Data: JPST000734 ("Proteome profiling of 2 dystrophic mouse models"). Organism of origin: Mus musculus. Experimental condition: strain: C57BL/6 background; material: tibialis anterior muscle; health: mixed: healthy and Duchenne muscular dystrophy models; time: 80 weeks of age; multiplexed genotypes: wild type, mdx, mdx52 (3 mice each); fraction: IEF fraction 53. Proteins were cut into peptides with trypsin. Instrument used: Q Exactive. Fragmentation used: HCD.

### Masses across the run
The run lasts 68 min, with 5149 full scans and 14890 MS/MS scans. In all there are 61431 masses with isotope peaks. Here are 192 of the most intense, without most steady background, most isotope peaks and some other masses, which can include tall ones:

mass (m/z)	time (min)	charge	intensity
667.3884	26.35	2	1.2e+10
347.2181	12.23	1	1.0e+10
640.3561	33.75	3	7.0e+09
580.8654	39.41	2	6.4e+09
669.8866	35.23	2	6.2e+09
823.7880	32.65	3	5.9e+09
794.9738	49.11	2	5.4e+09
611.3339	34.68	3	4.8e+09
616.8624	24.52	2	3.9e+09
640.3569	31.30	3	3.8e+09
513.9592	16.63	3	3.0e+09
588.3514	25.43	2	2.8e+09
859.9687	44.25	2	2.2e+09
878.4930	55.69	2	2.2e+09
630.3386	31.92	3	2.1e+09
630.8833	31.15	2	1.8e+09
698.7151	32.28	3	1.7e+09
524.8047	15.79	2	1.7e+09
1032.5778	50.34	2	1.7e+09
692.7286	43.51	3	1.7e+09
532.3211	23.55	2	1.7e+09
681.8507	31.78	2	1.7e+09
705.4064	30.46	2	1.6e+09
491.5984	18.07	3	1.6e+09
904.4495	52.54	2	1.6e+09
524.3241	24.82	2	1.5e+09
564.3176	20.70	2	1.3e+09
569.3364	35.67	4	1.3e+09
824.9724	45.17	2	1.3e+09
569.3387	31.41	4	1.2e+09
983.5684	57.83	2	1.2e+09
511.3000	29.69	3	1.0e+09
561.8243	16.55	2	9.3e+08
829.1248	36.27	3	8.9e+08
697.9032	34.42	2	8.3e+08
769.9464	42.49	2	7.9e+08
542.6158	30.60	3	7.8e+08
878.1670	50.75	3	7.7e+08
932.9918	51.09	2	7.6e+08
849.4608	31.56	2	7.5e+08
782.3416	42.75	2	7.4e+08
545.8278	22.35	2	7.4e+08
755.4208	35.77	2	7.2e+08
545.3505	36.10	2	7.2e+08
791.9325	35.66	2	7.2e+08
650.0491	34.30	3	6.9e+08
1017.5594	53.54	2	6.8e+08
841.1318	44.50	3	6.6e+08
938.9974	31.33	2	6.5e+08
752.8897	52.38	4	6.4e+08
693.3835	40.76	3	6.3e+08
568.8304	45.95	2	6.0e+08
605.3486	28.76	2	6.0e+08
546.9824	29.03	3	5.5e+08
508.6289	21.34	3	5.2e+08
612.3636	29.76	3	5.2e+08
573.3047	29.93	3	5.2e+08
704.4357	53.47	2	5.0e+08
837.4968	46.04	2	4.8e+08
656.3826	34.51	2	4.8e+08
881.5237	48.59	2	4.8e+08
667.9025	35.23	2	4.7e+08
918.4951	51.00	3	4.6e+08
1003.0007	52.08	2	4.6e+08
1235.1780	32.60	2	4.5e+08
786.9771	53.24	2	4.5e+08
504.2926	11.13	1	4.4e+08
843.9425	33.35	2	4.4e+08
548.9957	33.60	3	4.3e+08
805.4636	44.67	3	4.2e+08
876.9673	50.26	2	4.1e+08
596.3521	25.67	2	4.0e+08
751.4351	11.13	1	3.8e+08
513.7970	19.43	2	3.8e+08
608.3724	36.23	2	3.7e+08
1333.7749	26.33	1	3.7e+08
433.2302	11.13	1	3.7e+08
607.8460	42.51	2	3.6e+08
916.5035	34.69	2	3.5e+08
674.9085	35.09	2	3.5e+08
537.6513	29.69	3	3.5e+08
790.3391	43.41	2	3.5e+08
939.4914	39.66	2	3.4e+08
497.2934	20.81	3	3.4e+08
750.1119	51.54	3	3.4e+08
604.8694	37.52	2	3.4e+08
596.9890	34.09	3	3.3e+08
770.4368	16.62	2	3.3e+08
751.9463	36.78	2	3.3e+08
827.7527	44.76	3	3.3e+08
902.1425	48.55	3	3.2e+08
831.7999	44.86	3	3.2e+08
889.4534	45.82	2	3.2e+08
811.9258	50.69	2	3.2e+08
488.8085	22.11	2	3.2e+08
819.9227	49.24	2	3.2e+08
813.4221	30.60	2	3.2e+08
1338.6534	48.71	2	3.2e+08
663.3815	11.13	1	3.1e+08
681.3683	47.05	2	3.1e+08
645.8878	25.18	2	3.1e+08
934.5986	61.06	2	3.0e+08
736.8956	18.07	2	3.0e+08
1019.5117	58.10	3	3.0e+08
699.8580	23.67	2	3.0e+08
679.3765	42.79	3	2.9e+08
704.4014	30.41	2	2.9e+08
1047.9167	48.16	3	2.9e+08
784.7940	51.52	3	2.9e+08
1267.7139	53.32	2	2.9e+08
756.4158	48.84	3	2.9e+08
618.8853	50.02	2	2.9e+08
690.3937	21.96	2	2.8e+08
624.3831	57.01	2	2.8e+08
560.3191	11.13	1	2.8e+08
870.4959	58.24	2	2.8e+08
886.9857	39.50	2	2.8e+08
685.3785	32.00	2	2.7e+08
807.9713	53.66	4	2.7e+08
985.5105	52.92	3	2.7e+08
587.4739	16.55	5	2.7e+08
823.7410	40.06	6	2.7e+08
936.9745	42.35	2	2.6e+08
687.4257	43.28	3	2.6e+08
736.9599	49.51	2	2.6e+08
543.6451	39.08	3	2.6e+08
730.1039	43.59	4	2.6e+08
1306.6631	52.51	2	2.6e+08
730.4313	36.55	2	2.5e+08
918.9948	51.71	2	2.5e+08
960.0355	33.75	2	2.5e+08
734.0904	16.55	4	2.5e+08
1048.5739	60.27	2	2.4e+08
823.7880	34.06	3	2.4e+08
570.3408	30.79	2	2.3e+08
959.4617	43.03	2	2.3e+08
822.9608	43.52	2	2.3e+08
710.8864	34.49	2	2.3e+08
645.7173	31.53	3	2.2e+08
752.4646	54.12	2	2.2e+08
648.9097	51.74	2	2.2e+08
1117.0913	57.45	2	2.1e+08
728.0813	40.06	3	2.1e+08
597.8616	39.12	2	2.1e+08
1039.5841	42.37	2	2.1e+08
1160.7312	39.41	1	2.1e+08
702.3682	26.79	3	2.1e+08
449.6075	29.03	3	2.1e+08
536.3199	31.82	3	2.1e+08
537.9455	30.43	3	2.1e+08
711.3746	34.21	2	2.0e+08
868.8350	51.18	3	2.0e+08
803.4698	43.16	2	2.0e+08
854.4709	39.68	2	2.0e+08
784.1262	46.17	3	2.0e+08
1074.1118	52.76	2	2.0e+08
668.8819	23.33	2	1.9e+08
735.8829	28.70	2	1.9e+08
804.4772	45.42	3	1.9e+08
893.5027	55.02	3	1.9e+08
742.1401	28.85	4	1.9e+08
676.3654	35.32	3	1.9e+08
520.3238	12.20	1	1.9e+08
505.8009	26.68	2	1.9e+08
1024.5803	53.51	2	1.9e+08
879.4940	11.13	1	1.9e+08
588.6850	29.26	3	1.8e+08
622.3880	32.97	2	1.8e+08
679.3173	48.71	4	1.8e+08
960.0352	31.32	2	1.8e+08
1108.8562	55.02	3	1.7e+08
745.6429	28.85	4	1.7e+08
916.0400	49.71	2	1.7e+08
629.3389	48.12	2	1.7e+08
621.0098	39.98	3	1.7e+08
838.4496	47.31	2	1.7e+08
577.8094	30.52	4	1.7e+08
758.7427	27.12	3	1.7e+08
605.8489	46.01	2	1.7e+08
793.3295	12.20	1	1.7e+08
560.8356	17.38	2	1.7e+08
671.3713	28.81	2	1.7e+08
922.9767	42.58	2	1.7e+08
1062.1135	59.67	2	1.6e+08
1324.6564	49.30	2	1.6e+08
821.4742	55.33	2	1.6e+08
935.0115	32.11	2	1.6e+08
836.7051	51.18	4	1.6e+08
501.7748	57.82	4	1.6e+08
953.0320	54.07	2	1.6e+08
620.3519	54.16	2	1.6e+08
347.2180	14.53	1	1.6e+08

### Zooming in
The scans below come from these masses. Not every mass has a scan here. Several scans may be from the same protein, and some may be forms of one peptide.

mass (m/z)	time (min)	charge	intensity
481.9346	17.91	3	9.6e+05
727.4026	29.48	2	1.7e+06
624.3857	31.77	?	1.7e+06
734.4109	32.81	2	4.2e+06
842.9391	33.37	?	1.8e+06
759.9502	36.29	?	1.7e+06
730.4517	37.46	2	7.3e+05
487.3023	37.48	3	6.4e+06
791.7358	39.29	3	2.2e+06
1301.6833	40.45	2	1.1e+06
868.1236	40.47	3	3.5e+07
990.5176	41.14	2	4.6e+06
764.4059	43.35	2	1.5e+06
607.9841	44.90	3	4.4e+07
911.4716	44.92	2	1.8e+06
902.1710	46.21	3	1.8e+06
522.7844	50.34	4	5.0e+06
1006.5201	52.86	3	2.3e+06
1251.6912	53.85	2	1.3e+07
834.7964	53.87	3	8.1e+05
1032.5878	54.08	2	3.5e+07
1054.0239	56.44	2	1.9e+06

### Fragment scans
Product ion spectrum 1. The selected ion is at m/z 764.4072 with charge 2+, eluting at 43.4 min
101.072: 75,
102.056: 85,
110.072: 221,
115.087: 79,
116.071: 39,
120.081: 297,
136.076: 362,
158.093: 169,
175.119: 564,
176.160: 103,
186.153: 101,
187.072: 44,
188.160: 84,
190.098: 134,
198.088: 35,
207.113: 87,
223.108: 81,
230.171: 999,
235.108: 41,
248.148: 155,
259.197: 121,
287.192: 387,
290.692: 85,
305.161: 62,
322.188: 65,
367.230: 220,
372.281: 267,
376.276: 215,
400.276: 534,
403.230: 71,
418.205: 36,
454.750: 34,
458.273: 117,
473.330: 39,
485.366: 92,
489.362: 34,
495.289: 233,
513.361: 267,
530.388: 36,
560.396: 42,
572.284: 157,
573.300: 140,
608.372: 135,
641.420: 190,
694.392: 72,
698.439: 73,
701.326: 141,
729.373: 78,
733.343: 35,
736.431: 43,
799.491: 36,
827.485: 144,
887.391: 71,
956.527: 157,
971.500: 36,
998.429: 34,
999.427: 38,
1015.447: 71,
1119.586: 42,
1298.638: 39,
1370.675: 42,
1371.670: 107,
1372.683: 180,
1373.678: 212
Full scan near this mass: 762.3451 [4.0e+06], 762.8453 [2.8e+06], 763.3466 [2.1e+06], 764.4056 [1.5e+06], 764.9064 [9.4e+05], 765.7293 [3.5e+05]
Candidate: [TMT6plex]-GLIQGEEYSFR [near certain]
From: Titin (Ttn, A2ASS6)
Annotation: Q immonium 101.072 | E immonium 102.056 | F immonium 120.081 | Y immonium 136.076 | y1-NH3 158.093 | y1 175.119 | internal-GE 187.072 | internal-SF-CO 207.113 | tag ion 230.171 | internal-SF 235.108 | a1 259.197 | b1 287.192 | y2-NH3 305.161 | y2 322.188 | a2 372.281 | b2 400.276 | a3 485.366 | b3 513.361 | y4 572.284 | b4 641.420 | b5 698.439 | y5 701.326 | a6 799.491 | b6 827.485 | y7 887.391 | b7 956.527 | y8-NH3 998.429 | y8-NH3 13C 999.427 | y8 1015.447 | b8 1119.586

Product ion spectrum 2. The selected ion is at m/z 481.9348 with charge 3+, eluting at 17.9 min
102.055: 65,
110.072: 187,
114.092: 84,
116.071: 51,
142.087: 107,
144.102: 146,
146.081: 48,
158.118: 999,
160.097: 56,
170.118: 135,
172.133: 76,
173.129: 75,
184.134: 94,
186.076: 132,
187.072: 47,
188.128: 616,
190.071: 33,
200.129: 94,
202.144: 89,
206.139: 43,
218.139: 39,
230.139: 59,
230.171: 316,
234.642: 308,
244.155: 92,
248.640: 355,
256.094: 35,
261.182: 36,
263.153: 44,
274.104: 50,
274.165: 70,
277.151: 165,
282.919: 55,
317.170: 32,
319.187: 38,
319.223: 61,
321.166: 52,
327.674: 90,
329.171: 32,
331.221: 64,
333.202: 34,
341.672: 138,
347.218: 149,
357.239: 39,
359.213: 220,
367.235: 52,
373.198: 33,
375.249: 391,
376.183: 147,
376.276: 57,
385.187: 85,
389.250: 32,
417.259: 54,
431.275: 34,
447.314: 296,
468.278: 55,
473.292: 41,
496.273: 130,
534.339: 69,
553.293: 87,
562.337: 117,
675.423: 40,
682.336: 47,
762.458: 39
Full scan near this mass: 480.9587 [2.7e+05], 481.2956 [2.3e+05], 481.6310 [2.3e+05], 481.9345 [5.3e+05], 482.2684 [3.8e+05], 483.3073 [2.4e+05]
Candidate: [TMT6plex]-EHGESLDK[TMT6plex]A [near certain]
From: Titin (Ttn, A2ASS6)
Annotation: E immonium 102.055 | H immonium 110.072 | tag ion 230.171 | b2^2 248.640 | internal-GES-H2O 256.094 | internal-GES 274.104 | b3^2 277.151 | a1 331.221 | b4^2 341.672 | b1 359.213 | b5-H2O^2 376.183 | b5^2 385.187 | y2 447.314 | a2 468.278 | b2 496.273 | b3 553.293 | y3 562.337 | y4 675.423 | b4 682.336 | y5 762.458

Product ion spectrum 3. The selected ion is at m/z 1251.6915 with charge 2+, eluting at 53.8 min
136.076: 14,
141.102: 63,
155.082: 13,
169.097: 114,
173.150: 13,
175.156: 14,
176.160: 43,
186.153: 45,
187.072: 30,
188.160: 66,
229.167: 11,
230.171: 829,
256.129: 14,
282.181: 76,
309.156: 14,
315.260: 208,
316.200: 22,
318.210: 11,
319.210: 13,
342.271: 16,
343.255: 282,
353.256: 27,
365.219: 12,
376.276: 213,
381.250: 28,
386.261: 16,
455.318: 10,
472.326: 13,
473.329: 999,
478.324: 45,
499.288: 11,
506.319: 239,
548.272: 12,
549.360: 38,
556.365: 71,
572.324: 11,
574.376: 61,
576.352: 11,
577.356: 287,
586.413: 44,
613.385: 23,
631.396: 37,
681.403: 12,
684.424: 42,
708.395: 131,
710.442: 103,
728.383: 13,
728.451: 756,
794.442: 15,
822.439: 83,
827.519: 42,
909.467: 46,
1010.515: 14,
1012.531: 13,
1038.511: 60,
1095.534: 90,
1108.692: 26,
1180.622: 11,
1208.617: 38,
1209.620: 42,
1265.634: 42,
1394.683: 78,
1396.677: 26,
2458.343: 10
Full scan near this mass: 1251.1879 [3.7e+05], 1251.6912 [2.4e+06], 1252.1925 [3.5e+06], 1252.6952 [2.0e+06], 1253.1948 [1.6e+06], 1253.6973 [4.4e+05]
Candidate: [TMT6plex]-IYAMNSEGLGEPALVPGTPK[TMT6plex] [near certain]
From: Titin (Ttn, A2ASS6)
Annotation: Y immonium 136.076 | internal-PA-CO 141.102 | internal-PG 155.082 | internal-PA 169.097 | internal-EG 187.072 | tag ion 230.171 | internal-PGT 256.129 | internal-PAL 282.181 | a1 315.260 | b1 343.255 | y1 376.276 | internal-PALV 381.250 | y2-H2O 455.318 | y2 473.329 | a2 478.324 | b2 506.319 | a3 549.360 | y3-H2O 556.365 | y3 574.376 | b3 577.356 | y4-H2O 613.385 | y4 631.396 | b4 708.395 | y5-H2O 710.442 | y5 728.451 | a5 794.442 | b5 822.439 | y6 827.519 | b6 909.467 | a7 1010.515 | b7 1038.511 | b8 1095.534 | y9 1108.692 | a9 1180.622 | b9 1208.617 | b9 13C 1209.620 | b10 1265.634 | b11 1394.683

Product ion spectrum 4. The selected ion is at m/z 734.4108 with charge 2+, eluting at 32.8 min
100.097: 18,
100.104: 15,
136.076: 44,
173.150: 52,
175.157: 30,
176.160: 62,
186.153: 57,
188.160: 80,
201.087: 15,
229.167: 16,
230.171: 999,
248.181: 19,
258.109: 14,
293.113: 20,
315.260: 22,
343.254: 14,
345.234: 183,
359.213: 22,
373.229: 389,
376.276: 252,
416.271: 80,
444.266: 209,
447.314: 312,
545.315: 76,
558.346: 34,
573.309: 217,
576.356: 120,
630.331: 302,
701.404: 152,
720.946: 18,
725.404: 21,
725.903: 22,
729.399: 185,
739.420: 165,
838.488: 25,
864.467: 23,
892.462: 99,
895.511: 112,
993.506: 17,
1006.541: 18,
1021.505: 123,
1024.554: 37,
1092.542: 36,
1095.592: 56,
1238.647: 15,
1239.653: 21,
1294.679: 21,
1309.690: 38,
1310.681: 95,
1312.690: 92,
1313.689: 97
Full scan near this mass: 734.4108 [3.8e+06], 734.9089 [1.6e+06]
Candidate: [TMT6plex]-E[Methyl]AEGVYEAK[TMT6plex] [very likely]
From: Titin (Ttn, A2ASS6)
Annotation: Y immonium 136.076 | internal-AE 201.087 | tag ion 230.171 | internal-AEG 258.109 | internal-YE 293.113 | a1 345.234 | b1 373.229 | y1 376.276 | a2 416.271 | b2 444.266 | y2 447.314 | a3 545.315 | y3-H2O 558.346 | b3 573.309 | y3 576.356 | b4 630.331 | a5 701.404 | prec-H2O^2 725.404 | prec-NH3^2 725.903 | b5 729.399 | y4 739.420 | y5 838.488 | a6 864.467 | b6 892.462 | y6 895.511 | a7 993.506 | y7-H2O 1006.541 | b7 1021.505 | y7 1024.554 | b8 1092.542 | y8 1095.592

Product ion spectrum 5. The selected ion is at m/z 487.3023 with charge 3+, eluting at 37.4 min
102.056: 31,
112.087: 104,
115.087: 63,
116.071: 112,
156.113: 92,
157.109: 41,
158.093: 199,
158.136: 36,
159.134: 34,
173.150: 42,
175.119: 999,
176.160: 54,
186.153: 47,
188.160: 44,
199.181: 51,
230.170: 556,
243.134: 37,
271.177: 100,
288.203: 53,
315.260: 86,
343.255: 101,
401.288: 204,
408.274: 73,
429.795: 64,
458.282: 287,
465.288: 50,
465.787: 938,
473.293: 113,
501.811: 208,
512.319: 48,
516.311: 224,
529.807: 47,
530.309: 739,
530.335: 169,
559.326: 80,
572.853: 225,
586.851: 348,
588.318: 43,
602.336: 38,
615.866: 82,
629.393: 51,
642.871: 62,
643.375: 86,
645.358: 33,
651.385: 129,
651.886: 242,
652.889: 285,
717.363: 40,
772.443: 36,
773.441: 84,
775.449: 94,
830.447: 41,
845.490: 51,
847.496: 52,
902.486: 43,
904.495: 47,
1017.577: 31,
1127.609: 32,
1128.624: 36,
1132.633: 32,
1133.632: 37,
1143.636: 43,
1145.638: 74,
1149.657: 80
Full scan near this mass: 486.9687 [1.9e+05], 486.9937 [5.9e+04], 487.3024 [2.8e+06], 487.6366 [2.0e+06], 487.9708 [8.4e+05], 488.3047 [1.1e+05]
Candidate: [TMT6plex]-IN[Deamidated]K[TMT6plex]DELIR [near certain]
From: Titin (Ttn, A2ASS6)
Annotation: E immonium 102.056 | R-NH3 immonium 112.087 | y1-H2O 157.109 | y1-NH3 158.093 | y1 175.119 | tag ion 230.170 | internal-EL 243.134 | y2-NH3 271.177 | y2 288.203 | a1 315.260 | b1 343.255 | y3 401.288 | b3^2 408.274 | b2 458.282 | b4^2 465.787 | internal-N[Deamidated]K[TMT6plex] 473.293 | y6^2 501.811 | y4-H2O 512.319 | b5^2 530.309 | y4 530.335 | y7^2 559.326 | b6^2 586.851 | internal-N[Deamidated]K[TMT6plex]D 588.318 | internal-K[TMT6plex]DE 602.336 | y5 645.358 | internal-N[Deamidated]K[TMT6plex]DE 717.363

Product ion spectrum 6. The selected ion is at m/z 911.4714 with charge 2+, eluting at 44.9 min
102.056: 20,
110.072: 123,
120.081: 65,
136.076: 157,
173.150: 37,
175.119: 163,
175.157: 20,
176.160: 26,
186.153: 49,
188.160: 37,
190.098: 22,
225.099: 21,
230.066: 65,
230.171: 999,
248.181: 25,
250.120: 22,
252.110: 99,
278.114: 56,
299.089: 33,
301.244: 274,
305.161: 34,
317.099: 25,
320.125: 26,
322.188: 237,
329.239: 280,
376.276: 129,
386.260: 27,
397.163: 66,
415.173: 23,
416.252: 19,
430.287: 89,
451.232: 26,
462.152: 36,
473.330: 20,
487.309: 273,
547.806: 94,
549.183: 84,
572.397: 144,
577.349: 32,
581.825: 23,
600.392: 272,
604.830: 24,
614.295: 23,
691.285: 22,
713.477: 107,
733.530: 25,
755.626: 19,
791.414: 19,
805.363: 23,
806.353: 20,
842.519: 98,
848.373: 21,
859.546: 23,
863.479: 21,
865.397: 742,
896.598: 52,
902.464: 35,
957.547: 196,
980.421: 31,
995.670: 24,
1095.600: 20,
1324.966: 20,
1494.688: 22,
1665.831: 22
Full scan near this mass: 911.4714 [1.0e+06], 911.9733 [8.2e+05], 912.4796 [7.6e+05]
Candidate: [TMT6plex]-VTGLLEN[Deamidated]HNYEFR [near certain]
From: Titin (Ttn, A2ASS6)
Annotation: E immonium 102.056 | H immonium 110.072 | F immonium 120.081 | Y immonium 136.076 | y1 175.119 | tag ion 230.171 | internal-NY-CO 250.120 | internal-HN 252.110 | internal-NY 278.114 | a1 301.244 | y2-NH3 305.161 | y2 322.188 | b1 329.239 | internal-HNY 415.173 | b2 430.287 | y3 451.232 | b3 487.309 | b8^2 547.806 | a4 572.397 | b4 600.392 | b9^2 604.830 | y4 614.295 | b5 713.477 | b6 842.519 | y6-NH3 848.373 | y6 865.397 | prec-H2O^2 902.464 | b7 957.547 | y7 980.421

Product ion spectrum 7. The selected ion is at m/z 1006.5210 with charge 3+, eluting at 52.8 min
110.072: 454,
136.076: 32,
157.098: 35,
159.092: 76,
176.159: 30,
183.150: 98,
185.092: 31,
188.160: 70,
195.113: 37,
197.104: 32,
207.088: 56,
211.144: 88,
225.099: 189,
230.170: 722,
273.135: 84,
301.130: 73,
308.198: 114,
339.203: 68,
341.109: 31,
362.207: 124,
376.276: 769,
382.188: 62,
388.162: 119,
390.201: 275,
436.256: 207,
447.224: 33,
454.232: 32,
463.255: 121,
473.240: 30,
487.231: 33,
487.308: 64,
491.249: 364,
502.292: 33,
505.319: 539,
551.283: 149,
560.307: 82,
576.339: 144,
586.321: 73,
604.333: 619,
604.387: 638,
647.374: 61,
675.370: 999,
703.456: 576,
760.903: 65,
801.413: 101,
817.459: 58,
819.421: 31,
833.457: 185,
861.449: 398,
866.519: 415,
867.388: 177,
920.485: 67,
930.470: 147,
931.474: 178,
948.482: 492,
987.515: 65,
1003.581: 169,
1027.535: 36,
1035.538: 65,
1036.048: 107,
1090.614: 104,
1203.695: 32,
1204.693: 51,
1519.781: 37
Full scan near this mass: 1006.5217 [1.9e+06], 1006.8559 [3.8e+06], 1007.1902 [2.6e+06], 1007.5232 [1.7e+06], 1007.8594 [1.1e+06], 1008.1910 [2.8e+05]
Candidate: [TMT6plex]-C[Carbamidomethyl]TLAWSPPLQDGGSDISHYVVEK[TMT6plex] [near certain]
From: Titin (Ttn, A2ASS6)
Annotation: H immonium 110.072 | Y immonium 136.076 | internal-SP-CO 157.098 | W immonium 159.092 | internal-PL-CO 183.150 | internal-SP 185.092 | internal-PP 195.113 | internal-SH-CO 197.104 | internal-SH-H2O 207.088 | internal-PL 211.144 | internal-SH 225.099 | tag ion 230.170 | internal-HY-CO 273.135 | internal-HY 301.130 | internal-PPL 308.198 | internal-PLQ 339.203 | a1 362.207 | y1 376.276 | internal-SHY 388.162 | b1 390.201 | internal-PPLQ 436.256 | internal-PLQD 454.232 | a2 463.255 | b2-H2O 473.240 | internal-SHYV 487.231 | y2-H2O 487.308 | b2 491.249 | y6^2 502.292 | y2 505.319 | internal-PPLQD 551.283 | a3 576.339 | b3-H2O 586.321 | b3 604.333 | y3 604.387 | a4 647.374 | b4 675.370 | y4 703.456 | a5 833.457 | b5 861.449 | y5 866.519 | a6 920.485 | b6-H2O 930.470 | b6 948.482 | y6 1003.581 | y17^2 1035.538 | y17^2 13C 1036.048 | y7 1090.614 | y8 1203.695

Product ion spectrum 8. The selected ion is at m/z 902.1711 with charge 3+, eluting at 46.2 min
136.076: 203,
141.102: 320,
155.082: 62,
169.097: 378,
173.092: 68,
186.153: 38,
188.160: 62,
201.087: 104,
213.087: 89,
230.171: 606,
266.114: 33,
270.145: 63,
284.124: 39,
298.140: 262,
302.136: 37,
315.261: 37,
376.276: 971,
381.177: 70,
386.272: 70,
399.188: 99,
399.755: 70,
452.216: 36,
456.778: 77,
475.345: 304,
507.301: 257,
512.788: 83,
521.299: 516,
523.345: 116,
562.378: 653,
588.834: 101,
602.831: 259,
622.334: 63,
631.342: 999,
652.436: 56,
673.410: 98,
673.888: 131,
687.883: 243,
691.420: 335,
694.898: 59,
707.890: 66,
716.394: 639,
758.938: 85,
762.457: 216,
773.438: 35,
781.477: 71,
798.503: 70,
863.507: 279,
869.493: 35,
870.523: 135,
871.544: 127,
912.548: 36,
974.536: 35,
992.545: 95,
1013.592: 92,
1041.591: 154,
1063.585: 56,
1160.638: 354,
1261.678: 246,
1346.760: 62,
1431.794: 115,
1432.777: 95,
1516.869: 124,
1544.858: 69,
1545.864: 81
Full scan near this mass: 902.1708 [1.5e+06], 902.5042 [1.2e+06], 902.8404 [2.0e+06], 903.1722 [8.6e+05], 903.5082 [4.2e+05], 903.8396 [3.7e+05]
Candidate: [TMT6plex]-RVLAENEYGIGLPAETAESVK[TMT6plex] [near certain]
From: Titin (Ttn, A2ASS6)
Annotation: Y immonium 136.076 | internal-PA-CO 141.102 | internal-TA-H2O 155.082 | internal-PA 169.097 | internal-TA 173.092 | internal-AE 201.087 | tag ion 230.171 | internal-AET-H2O 284.124 | internal-PAE 298.140 | internal-AET 302.136 | y1 376.276 | b1 386.272 | internal-PAET 399.188 | b5^2 399.755 | b6^2 456.778 | y2 475.345 | b7-NH3^2 512.788 | b7^2 521.299 | y3 562.378 | b8^2 602.831 | b9-H2O^2 622.334 | b9^2 631.342 | b4-NH3 652.436 | y4-H2O 673.410 | b10^2 687.883 | y4 691.420 | b11^2 716.394 | y5 762.457 | b5-NH3 781.477 | b5 798.503 | y6 863.507 | b6 912.548 | y7-H2O 974.536 | y7 992.545 | a7 1013.592 | b7 1041.591 | y8 1063.585 | y9 1160.638 | b9 1261.678 | b11 1431.794 | a12 1516.869 | b12 1544.858 | b12 13C 1545.864

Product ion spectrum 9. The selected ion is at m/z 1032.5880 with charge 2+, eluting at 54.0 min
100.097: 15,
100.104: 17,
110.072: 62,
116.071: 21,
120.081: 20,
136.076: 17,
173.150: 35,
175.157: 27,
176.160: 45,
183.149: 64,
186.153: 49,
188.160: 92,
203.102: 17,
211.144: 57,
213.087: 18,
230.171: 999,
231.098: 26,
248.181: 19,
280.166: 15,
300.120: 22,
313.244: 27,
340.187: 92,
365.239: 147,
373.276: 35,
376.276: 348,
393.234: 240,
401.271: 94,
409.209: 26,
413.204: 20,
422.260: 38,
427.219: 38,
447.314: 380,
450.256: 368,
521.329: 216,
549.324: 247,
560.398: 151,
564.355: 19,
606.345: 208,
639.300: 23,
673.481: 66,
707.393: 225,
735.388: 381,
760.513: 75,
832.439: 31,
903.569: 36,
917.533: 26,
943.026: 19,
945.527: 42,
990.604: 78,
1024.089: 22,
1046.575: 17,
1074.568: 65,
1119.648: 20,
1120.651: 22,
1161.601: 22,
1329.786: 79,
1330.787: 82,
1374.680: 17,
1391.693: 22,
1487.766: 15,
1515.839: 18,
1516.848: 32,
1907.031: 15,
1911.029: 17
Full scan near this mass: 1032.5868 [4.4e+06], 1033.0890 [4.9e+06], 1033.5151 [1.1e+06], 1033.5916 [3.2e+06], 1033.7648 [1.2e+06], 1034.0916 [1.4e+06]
Candidate: [TMT6plex]-YGVGEPLESE[Methyl]SLIAK[TMT6plex] [very likely]
From: Titin (Ttn, A2ASS6)
Annotation: Y immonium 136.076 | internal-PL-CO 183.149 | internal-SE[Methyl]-CO 203.102 | internal-PL 211.144 | internal-SE[Methyl]-H2O 213.087 | tag ion 230.171 | internal-SE[Methyl] 231.098 | internal-EPL 340.187 | a1 365.239 | y1 376.276 | b1 393.234 | a2 422.260 | internal-PLES 427.219 | y2 447.314 | b2 450.256 | a3 521.329 | b3 549.324 | y3 560.398 | b4 606.345 | y4 673.481 | a5 707.393 | b5 735.388 | y5 760.513 | b6 832.439 | y6 903.569 | a7 917.533 | b7 945.527 | y7 990.604 | a8 1046.575 | b8 1074.568 | y8 1119.648 | y8 13C 1120.651 | b9 1161.601 | y10 1329.786 | y10 13C 1330.787 | b11 1391.693 | y12 1515.839 | y12 13C 1516.848

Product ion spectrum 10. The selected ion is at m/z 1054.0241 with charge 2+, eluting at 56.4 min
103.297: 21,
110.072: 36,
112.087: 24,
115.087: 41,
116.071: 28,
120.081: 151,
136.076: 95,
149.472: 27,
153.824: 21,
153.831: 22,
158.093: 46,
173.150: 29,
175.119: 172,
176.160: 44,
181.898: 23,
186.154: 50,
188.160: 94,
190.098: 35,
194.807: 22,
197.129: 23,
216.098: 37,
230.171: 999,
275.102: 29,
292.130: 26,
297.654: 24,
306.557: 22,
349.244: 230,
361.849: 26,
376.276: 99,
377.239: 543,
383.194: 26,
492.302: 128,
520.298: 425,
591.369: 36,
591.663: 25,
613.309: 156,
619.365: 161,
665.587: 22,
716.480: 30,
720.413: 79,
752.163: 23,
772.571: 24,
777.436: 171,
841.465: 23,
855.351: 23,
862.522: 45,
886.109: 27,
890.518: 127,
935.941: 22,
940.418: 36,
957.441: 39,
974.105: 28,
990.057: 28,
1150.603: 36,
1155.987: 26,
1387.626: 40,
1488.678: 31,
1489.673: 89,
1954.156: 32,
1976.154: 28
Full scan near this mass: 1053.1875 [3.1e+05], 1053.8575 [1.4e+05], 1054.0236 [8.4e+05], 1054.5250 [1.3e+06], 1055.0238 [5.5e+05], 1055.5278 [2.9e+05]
Candidate: [TMT6plex]-FE[Methyl]VTGLMENTEYQFR [very likely]
From: Titin (Ttn, A2ASS6)
Annotation: R-NH3 immonium 112.087 | F immonium 120.081 | Y immonium 136.076 | y1-NH3 158.093 | y1 175.119 | internal-NT 216.098 | tag ion 230.171 | internal-YQ 292.130 | a1 349.244 | b1 377.239 | a2 492.302 | b2 520.298 | a3 591.369 | y4 613.309 | b3 619.365 | b4 720.413 | b5 777.436 | a6 862.522 | b6 890.518 | y7-NH3 940.418 | y7 957.441 | b8 1150.603 | y11 1387.626 | y12 1488.678

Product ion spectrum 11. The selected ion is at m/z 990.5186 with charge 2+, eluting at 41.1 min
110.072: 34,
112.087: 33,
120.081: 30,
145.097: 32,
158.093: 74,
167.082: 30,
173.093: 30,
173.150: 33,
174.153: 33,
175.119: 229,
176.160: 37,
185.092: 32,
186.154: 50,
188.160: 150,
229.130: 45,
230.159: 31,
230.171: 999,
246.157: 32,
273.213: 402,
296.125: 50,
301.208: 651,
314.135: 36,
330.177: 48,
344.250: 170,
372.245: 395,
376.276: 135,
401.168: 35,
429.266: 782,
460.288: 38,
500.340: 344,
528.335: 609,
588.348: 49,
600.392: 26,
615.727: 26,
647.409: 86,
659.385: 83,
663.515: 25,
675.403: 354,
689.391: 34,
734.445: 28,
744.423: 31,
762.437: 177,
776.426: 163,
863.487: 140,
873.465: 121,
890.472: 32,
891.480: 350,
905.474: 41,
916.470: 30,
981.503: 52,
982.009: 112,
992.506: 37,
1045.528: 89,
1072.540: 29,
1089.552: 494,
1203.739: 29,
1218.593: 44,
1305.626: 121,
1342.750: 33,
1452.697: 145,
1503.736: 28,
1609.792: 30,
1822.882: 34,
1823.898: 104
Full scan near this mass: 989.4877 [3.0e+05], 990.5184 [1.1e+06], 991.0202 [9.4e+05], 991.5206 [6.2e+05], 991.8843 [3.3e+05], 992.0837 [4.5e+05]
Candidate: [TMT6plex]-AAGVFSEPSESTGAITAR [near certain]
From: Titin (Ttn, A2ASS6)
Annotation: R-NH3 immonium 112.087 | F immonium 120.081 | internal-TA-CO 145.097 | y1-NH3 158.093 | internal-PS-H2O 167.082 | internal-TA 173.093 | y1 175.119 | internal-PS 185.092 | y2-NH3 229.130 | tag ion 230.171 | y2 246.157 | a1 273.213 | internal-SEP-H2O 296.125 | b1 301.208 | internal-SEP 314.135 | y3-NH3 330.177 | a2 344.250 | b2 372.245 | internal-SEPS 401.168 | b3 429.266 | y4 460.288 | a4 500.340 | b4 528.335 | y6 588.348 | a5 647.409 | b5 675.403 | y7 689.391 | a6 734.445 | b6-H2O 744.423 | b6 762.437 | y8 776.426 | a7 863.487 | b7-H2O 873.465 | b7 891.480 | y9 905.474 | prec-H2O^2 981.503 | prec-NH3^2 982.009 | y10 992.506 | y11 1089.552 | y12 1218.593 | y13 1305.626 | y14 1452.697

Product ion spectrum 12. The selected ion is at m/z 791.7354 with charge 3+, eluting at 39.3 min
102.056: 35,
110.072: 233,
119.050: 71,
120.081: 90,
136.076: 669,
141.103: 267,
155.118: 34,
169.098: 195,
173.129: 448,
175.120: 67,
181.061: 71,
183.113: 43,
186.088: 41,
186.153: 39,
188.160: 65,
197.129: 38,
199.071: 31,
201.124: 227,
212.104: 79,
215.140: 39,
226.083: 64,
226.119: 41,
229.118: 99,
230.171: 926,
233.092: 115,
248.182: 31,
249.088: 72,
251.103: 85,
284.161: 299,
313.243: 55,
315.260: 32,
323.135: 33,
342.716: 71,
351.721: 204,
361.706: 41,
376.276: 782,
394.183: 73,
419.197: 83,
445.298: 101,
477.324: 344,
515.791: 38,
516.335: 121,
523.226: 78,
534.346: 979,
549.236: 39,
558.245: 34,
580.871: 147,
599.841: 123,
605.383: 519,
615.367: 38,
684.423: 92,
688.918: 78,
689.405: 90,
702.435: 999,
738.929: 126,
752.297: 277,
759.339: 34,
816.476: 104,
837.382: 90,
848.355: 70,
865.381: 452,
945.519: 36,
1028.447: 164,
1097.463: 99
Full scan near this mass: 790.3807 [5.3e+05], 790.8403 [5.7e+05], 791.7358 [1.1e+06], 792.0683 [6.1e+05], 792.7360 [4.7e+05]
Candidate: NAAHEDGGIYSLTVENPAGTK[TMT6plex] [near certain]
From: Titin (Ttn, A2ASS6)
Annotation: E immonium 102.056 | H immonium 110.072 | Y immonium 136.076 | internal-PA-CO 141.103 | internal-PA 169.098 | internal-SL-CO 173.129 | internal-SL-H2O 183.113 | b2 186.088 | internal-LT-H2O 197.129 | internal-SL 201.124 | internal-NP 212.104 | internal-LT 215.140 | internal-PAG 226.119 | internal-VE 229.118 | tag ion 230.171 | internal-YS-H2O 233.092 | internal-YS 251.103 | y5-H2O^2 342.716 | y5^2 351.721 | y1 376.276 | b4 394.183 | y2 477.324 | y3-H2O 516.335 | b5 523.226 | y3 534.346 | b11-H2O^2 549.236 | b11^2 558.245 | y4 605.383 | y5-H2O 684.423 | y5 702.435 | b8 752.297 | y6 816.476 | a9 837.382 | b9-NH3 848.355 | b9 865.381 | y7 945.519 | b10 1028.447 | b11-H2O 1097.463

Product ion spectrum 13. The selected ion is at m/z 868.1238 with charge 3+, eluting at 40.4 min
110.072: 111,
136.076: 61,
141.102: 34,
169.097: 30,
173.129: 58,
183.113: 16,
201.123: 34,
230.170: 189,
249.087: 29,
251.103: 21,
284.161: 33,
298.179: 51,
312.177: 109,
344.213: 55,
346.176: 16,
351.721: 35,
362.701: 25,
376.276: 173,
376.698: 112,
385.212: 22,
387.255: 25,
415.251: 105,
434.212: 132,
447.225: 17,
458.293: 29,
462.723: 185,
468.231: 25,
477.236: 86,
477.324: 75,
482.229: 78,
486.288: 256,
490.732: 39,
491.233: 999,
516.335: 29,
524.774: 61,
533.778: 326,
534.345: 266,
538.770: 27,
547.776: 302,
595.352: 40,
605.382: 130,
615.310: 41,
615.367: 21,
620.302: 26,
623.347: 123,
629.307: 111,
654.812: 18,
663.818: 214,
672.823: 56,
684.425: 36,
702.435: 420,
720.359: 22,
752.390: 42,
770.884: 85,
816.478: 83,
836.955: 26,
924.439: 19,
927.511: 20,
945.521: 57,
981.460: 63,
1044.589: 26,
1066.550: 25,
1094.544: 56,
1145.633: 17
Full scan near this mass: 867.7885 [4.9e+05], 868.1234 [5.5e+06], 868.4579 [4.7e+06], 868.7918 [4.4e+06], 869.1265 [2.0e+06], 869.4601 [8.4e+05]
Against scan 12, the neutral mass is about 229.17 Da heavier. The peaks in common include that scan's y1, y2, y3, y4, y5, y5^2, y6 and y7. Shifted by that mass: that scan's b2 to 415.251, b4 to 623.347, b5 to 752.390, b8 to 981.460, b9 to 1094.544.
Candidate: [TMT6plex]-NAAHEDGGIYSLTVENPAGTK[TMT6plex] [near certain]
From: Titin (Ttn, A2ASS6)
Annotation: H immonium 110.072 | Y immonium 136.076 | internal-PA-CO 141.102 | internal-PA 169.097 | internal-SL-CO 173.129 | internal-SL-H2O 183.113 | internal-SL 201.123 | tag ion 230.170 | internal-YS 251.103 | b4^2 312.177 | b1 344.213 | y5^2 351.721 | y1 376.276 | b5^2 376.698 | a2 387.255 | b2 415.251 | b6^2 434.212 | a3 458.293 | b7^2 462.723 | y2 477.324 | b8-H2O^2 482.229 | b3 486.288 | b8^2 491.233 | y3-H2O 516.335 | y3 534.345 | b9-H2O^2 538.770 | b9^2 547.776 | a4 595.352 | y4 605.382 | b10-H2O^2 620.302 | b4 623.347 | b10^2 629.307 | b11-H2O^2 663.818 | b11^2 672.823 | y5-H2O 684.425 | y5 702.435 | b12-H2O^2 720.359 | b5 752.390 | b13-H2O^2 770.884 | y6 816.478 | b7 924.439 | y7-H2O 927.511 | y7 945.521 | b8 981.460 | y8 1044.589 | a9 1066.550 | b9 1094.544 | y9 1145.633

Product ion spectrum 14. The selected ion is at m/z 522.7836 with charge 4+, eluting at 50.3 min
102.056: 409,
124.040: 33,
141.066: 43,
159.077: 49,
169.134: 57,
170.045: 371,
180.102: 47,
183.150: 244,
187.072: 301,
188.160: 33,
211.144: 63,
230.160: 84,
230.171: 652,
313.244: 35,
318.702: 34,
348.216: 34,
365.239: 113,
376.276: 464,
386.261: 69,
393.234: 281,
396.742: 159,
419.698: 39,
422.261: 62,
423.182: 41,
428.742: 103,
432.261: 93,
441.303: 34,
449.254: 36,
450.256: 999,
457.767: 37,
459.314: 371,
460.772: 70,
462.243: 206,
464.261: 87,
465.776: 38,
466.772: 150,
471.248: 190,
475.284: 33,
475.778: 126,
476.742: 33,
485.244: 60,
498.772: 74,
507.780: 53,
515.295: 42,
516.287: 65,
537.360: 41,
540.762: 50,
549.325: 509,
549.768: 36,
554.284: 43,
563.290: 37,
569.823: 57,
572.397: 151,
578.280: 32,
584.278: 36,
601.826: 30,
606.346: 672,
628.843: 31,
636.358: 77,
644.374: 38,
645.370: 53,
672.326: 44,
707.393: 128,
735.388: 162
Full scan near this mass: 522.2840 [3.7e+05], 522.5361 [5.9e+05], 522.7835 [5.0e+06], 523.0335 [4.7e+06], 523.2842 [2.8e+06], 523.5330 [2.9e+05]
Candidate: no confident match

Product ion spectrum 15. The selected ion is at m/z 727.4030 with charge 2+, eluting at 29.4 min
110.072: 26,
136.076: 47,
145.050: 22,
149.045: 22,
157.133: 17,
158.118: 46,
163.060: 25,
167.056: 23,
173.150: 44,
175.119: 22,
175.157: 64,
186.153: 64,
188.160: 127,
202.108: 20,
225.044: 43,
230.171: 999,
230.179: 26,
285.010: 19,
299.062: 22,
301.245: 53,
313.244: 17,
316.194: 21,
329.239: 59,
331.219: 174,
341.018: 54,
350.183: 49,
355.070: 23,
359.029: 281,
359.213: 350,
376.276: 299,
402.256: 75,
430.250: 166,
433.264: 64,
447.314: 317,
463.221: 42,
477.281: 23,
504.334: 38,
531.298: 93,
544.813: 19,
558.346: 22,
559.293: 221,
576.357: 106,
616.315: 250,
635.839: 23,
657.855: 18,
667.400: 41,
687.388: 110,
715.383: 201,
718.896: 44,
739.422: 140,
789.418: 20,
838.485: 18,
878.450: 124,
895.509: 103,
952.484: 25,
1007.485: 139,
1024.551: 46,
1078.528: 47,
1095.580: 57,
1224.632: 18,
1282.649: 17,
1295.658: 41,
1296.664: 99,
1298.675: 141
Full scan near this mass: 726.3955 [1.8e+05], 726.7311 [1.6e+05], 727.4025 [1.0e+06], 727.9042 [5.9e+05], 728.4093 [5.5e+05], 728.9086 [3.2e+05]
Relative to scan 4, this peptide measures about 14.02 Da lighter. Shared peaks include scan 4's y1, y2, y3, y4, y5, y6, y7 and y8. Moved by the same mass: that scan's b1 to 359.213, b2 to 430.250, b3 to 559.293, b4 to 616.315, b5 to 715.383.
Candidate: [TMT6plex]-EAEGVYEAK[TMT6plex] [near certain]
From: Titin (Ttn, A2ASS6)
Annotation: Y immonium 136.076 | tag ion 230.171 | a1 331.219 | b1 359.213 | y1 376.276 | a2 402.256 | b2 430.250 | y2 447.314 | internal-VYEA 463.221 | a3 531.298 | y3-H2O 558.346 | b3 559.293 | y3 576.357 | b4 616.315 | a5 687.388 | b5 715.383 | y4 739.422 | y5 838.485 | b6 878.450 | y6 895.509 | b7 1007.485 | y7 1024.551 | b8 1078.528 | y8 1095.580

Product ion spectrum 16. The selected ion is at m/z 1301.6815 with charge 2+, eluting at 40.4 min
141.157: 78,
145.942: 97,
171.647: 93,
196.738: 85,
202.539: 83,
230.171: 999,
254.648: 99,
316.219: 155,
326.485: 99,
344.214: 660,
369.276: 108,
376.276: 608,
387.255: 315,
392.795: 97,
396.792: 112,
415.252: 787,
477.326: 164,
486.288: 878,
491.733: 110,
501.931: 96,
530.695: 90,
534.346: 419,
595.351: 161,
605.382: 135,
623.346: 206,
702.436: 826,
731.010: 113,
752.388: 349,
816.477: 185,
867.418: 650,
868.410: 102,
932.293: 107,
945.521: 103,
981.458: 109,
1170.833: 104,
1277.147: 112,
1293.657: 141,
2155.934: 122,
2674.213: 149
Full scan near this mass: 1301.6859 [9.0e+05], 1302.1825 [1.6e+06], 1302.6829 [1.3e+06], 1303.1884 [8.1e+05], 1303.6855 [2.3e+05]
The same neutral mass as scan 13, in a different charge state and at about the same time. The peaks in common include that scan's b8, y1, y2, y3, y4, y5, y6 and y7.
Candidate: [TMT6plex]-NAAHEDGGIYSLTVENPAGTK[TMT6plex] [near certain]
From: Titin (Ttn, A2ASS6)
Annotation: tag ion 230.171 | a1 316.219 | b1 344.214 | y1 376.276 | a2 387.255 | b2 415.252 | y2 477.326 | b3 486.288 | y3 534.346 | a4 595.351 | y4 605.382 | b4 623.346 | y5 702.436 | b5 752.388 | y6 816.477 | b6 867.418 | y7 945.521 | b8 981.458

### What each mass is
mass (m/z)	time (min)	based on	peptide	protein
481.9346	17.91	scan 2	[TMT6plex]-EHGESLDK[TMT6plex]A	Ttn
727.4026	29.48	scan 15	[TMT6plex]-EAEGVYEAK[TMT6plex]	Ttn
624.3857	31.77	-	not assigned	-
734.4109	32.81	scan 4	[TMT6plex]-E[Methyl]AEGVYEAK[TMT6plex]	Ttn
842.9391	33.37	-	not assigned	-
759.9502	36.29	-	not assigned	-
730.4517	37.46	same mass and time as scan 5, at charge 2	[TMT6plex]-IN[Deamidated]K[TMT6plex]DELIR	Ttn
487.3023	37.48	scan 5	[TMT6plex]-IN[Deamidated]K[TMT6plex]DELIR	Ttn
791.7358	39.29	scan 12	NAAHEDGGIYSLTVENPAGTK[TMT6plex]	Ttn
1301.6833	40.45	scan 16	[TMT6plex]-NAAHEDGGIYSLTVENPAGTK[TMT6plex]	Ttn
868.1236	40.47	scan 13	[TMT6plex]-NAAHEDGGIYSLTVENPAGTK[TMT6plex]	Ttn
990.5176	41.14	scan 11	[TMT6plex]-AAGVFSEPSESTGAITAR	Ttn
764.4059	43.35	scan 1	[TMT6plex]-GLIQGEEYSFR	Ttn
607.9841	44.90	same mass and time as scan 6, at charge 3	[TMT6plex]-VTGLLEN[Deamidated]HNYEFR	Ttn
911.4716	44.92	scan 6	[TMT6plex]-VTGLLEN[Deamidated]HNYEFR	Ttn
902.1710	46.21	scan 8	[TMT6plex]-RVLAENEYGIGLPAETAESVK[TMT6plex]	Ttn
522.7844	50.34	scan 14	not assigned	-
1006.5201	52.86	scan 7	[TMT6plex]-C[Carbamidomethyl]TLAWSPPLQDGGSDISHYVVEK[TMT6plex]	Ttn
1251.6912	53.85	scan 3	[TMT6plex]-IYAMNSEGLGEPALVPGTPK[TMT6plex]	Ttn
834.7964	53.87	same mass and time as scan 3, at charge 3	[TMT6plex]-IYAMNSEGLGEPALVPGTPK[TMT6plex]	Ttn
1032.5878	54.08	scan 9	[TMT6plex]-YGVGEPLESE[Methyl]SLIAK[TMT6plex]	Ttn
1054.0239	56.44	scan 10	[TMT6plex]-FE[Methyl]VTGLMENTEYQFR	Ttn

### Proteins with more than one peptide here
- Scans 1, 2, 3, 4, 5, 6, 7, 8, 9, 10, 11, 12, 13, 15 and 16: 12 peptides of Titin (Ttn, A2ASS6). These scans cover residues 19067-19087, 19642-19649, 20675-20683, 21438-21452, 23620-23639, 23686-23694, 23813-23833, 23899-23909, 24307-24324, 24506-24520, 24587-24599 and 25525-25547 of its 35213 residues.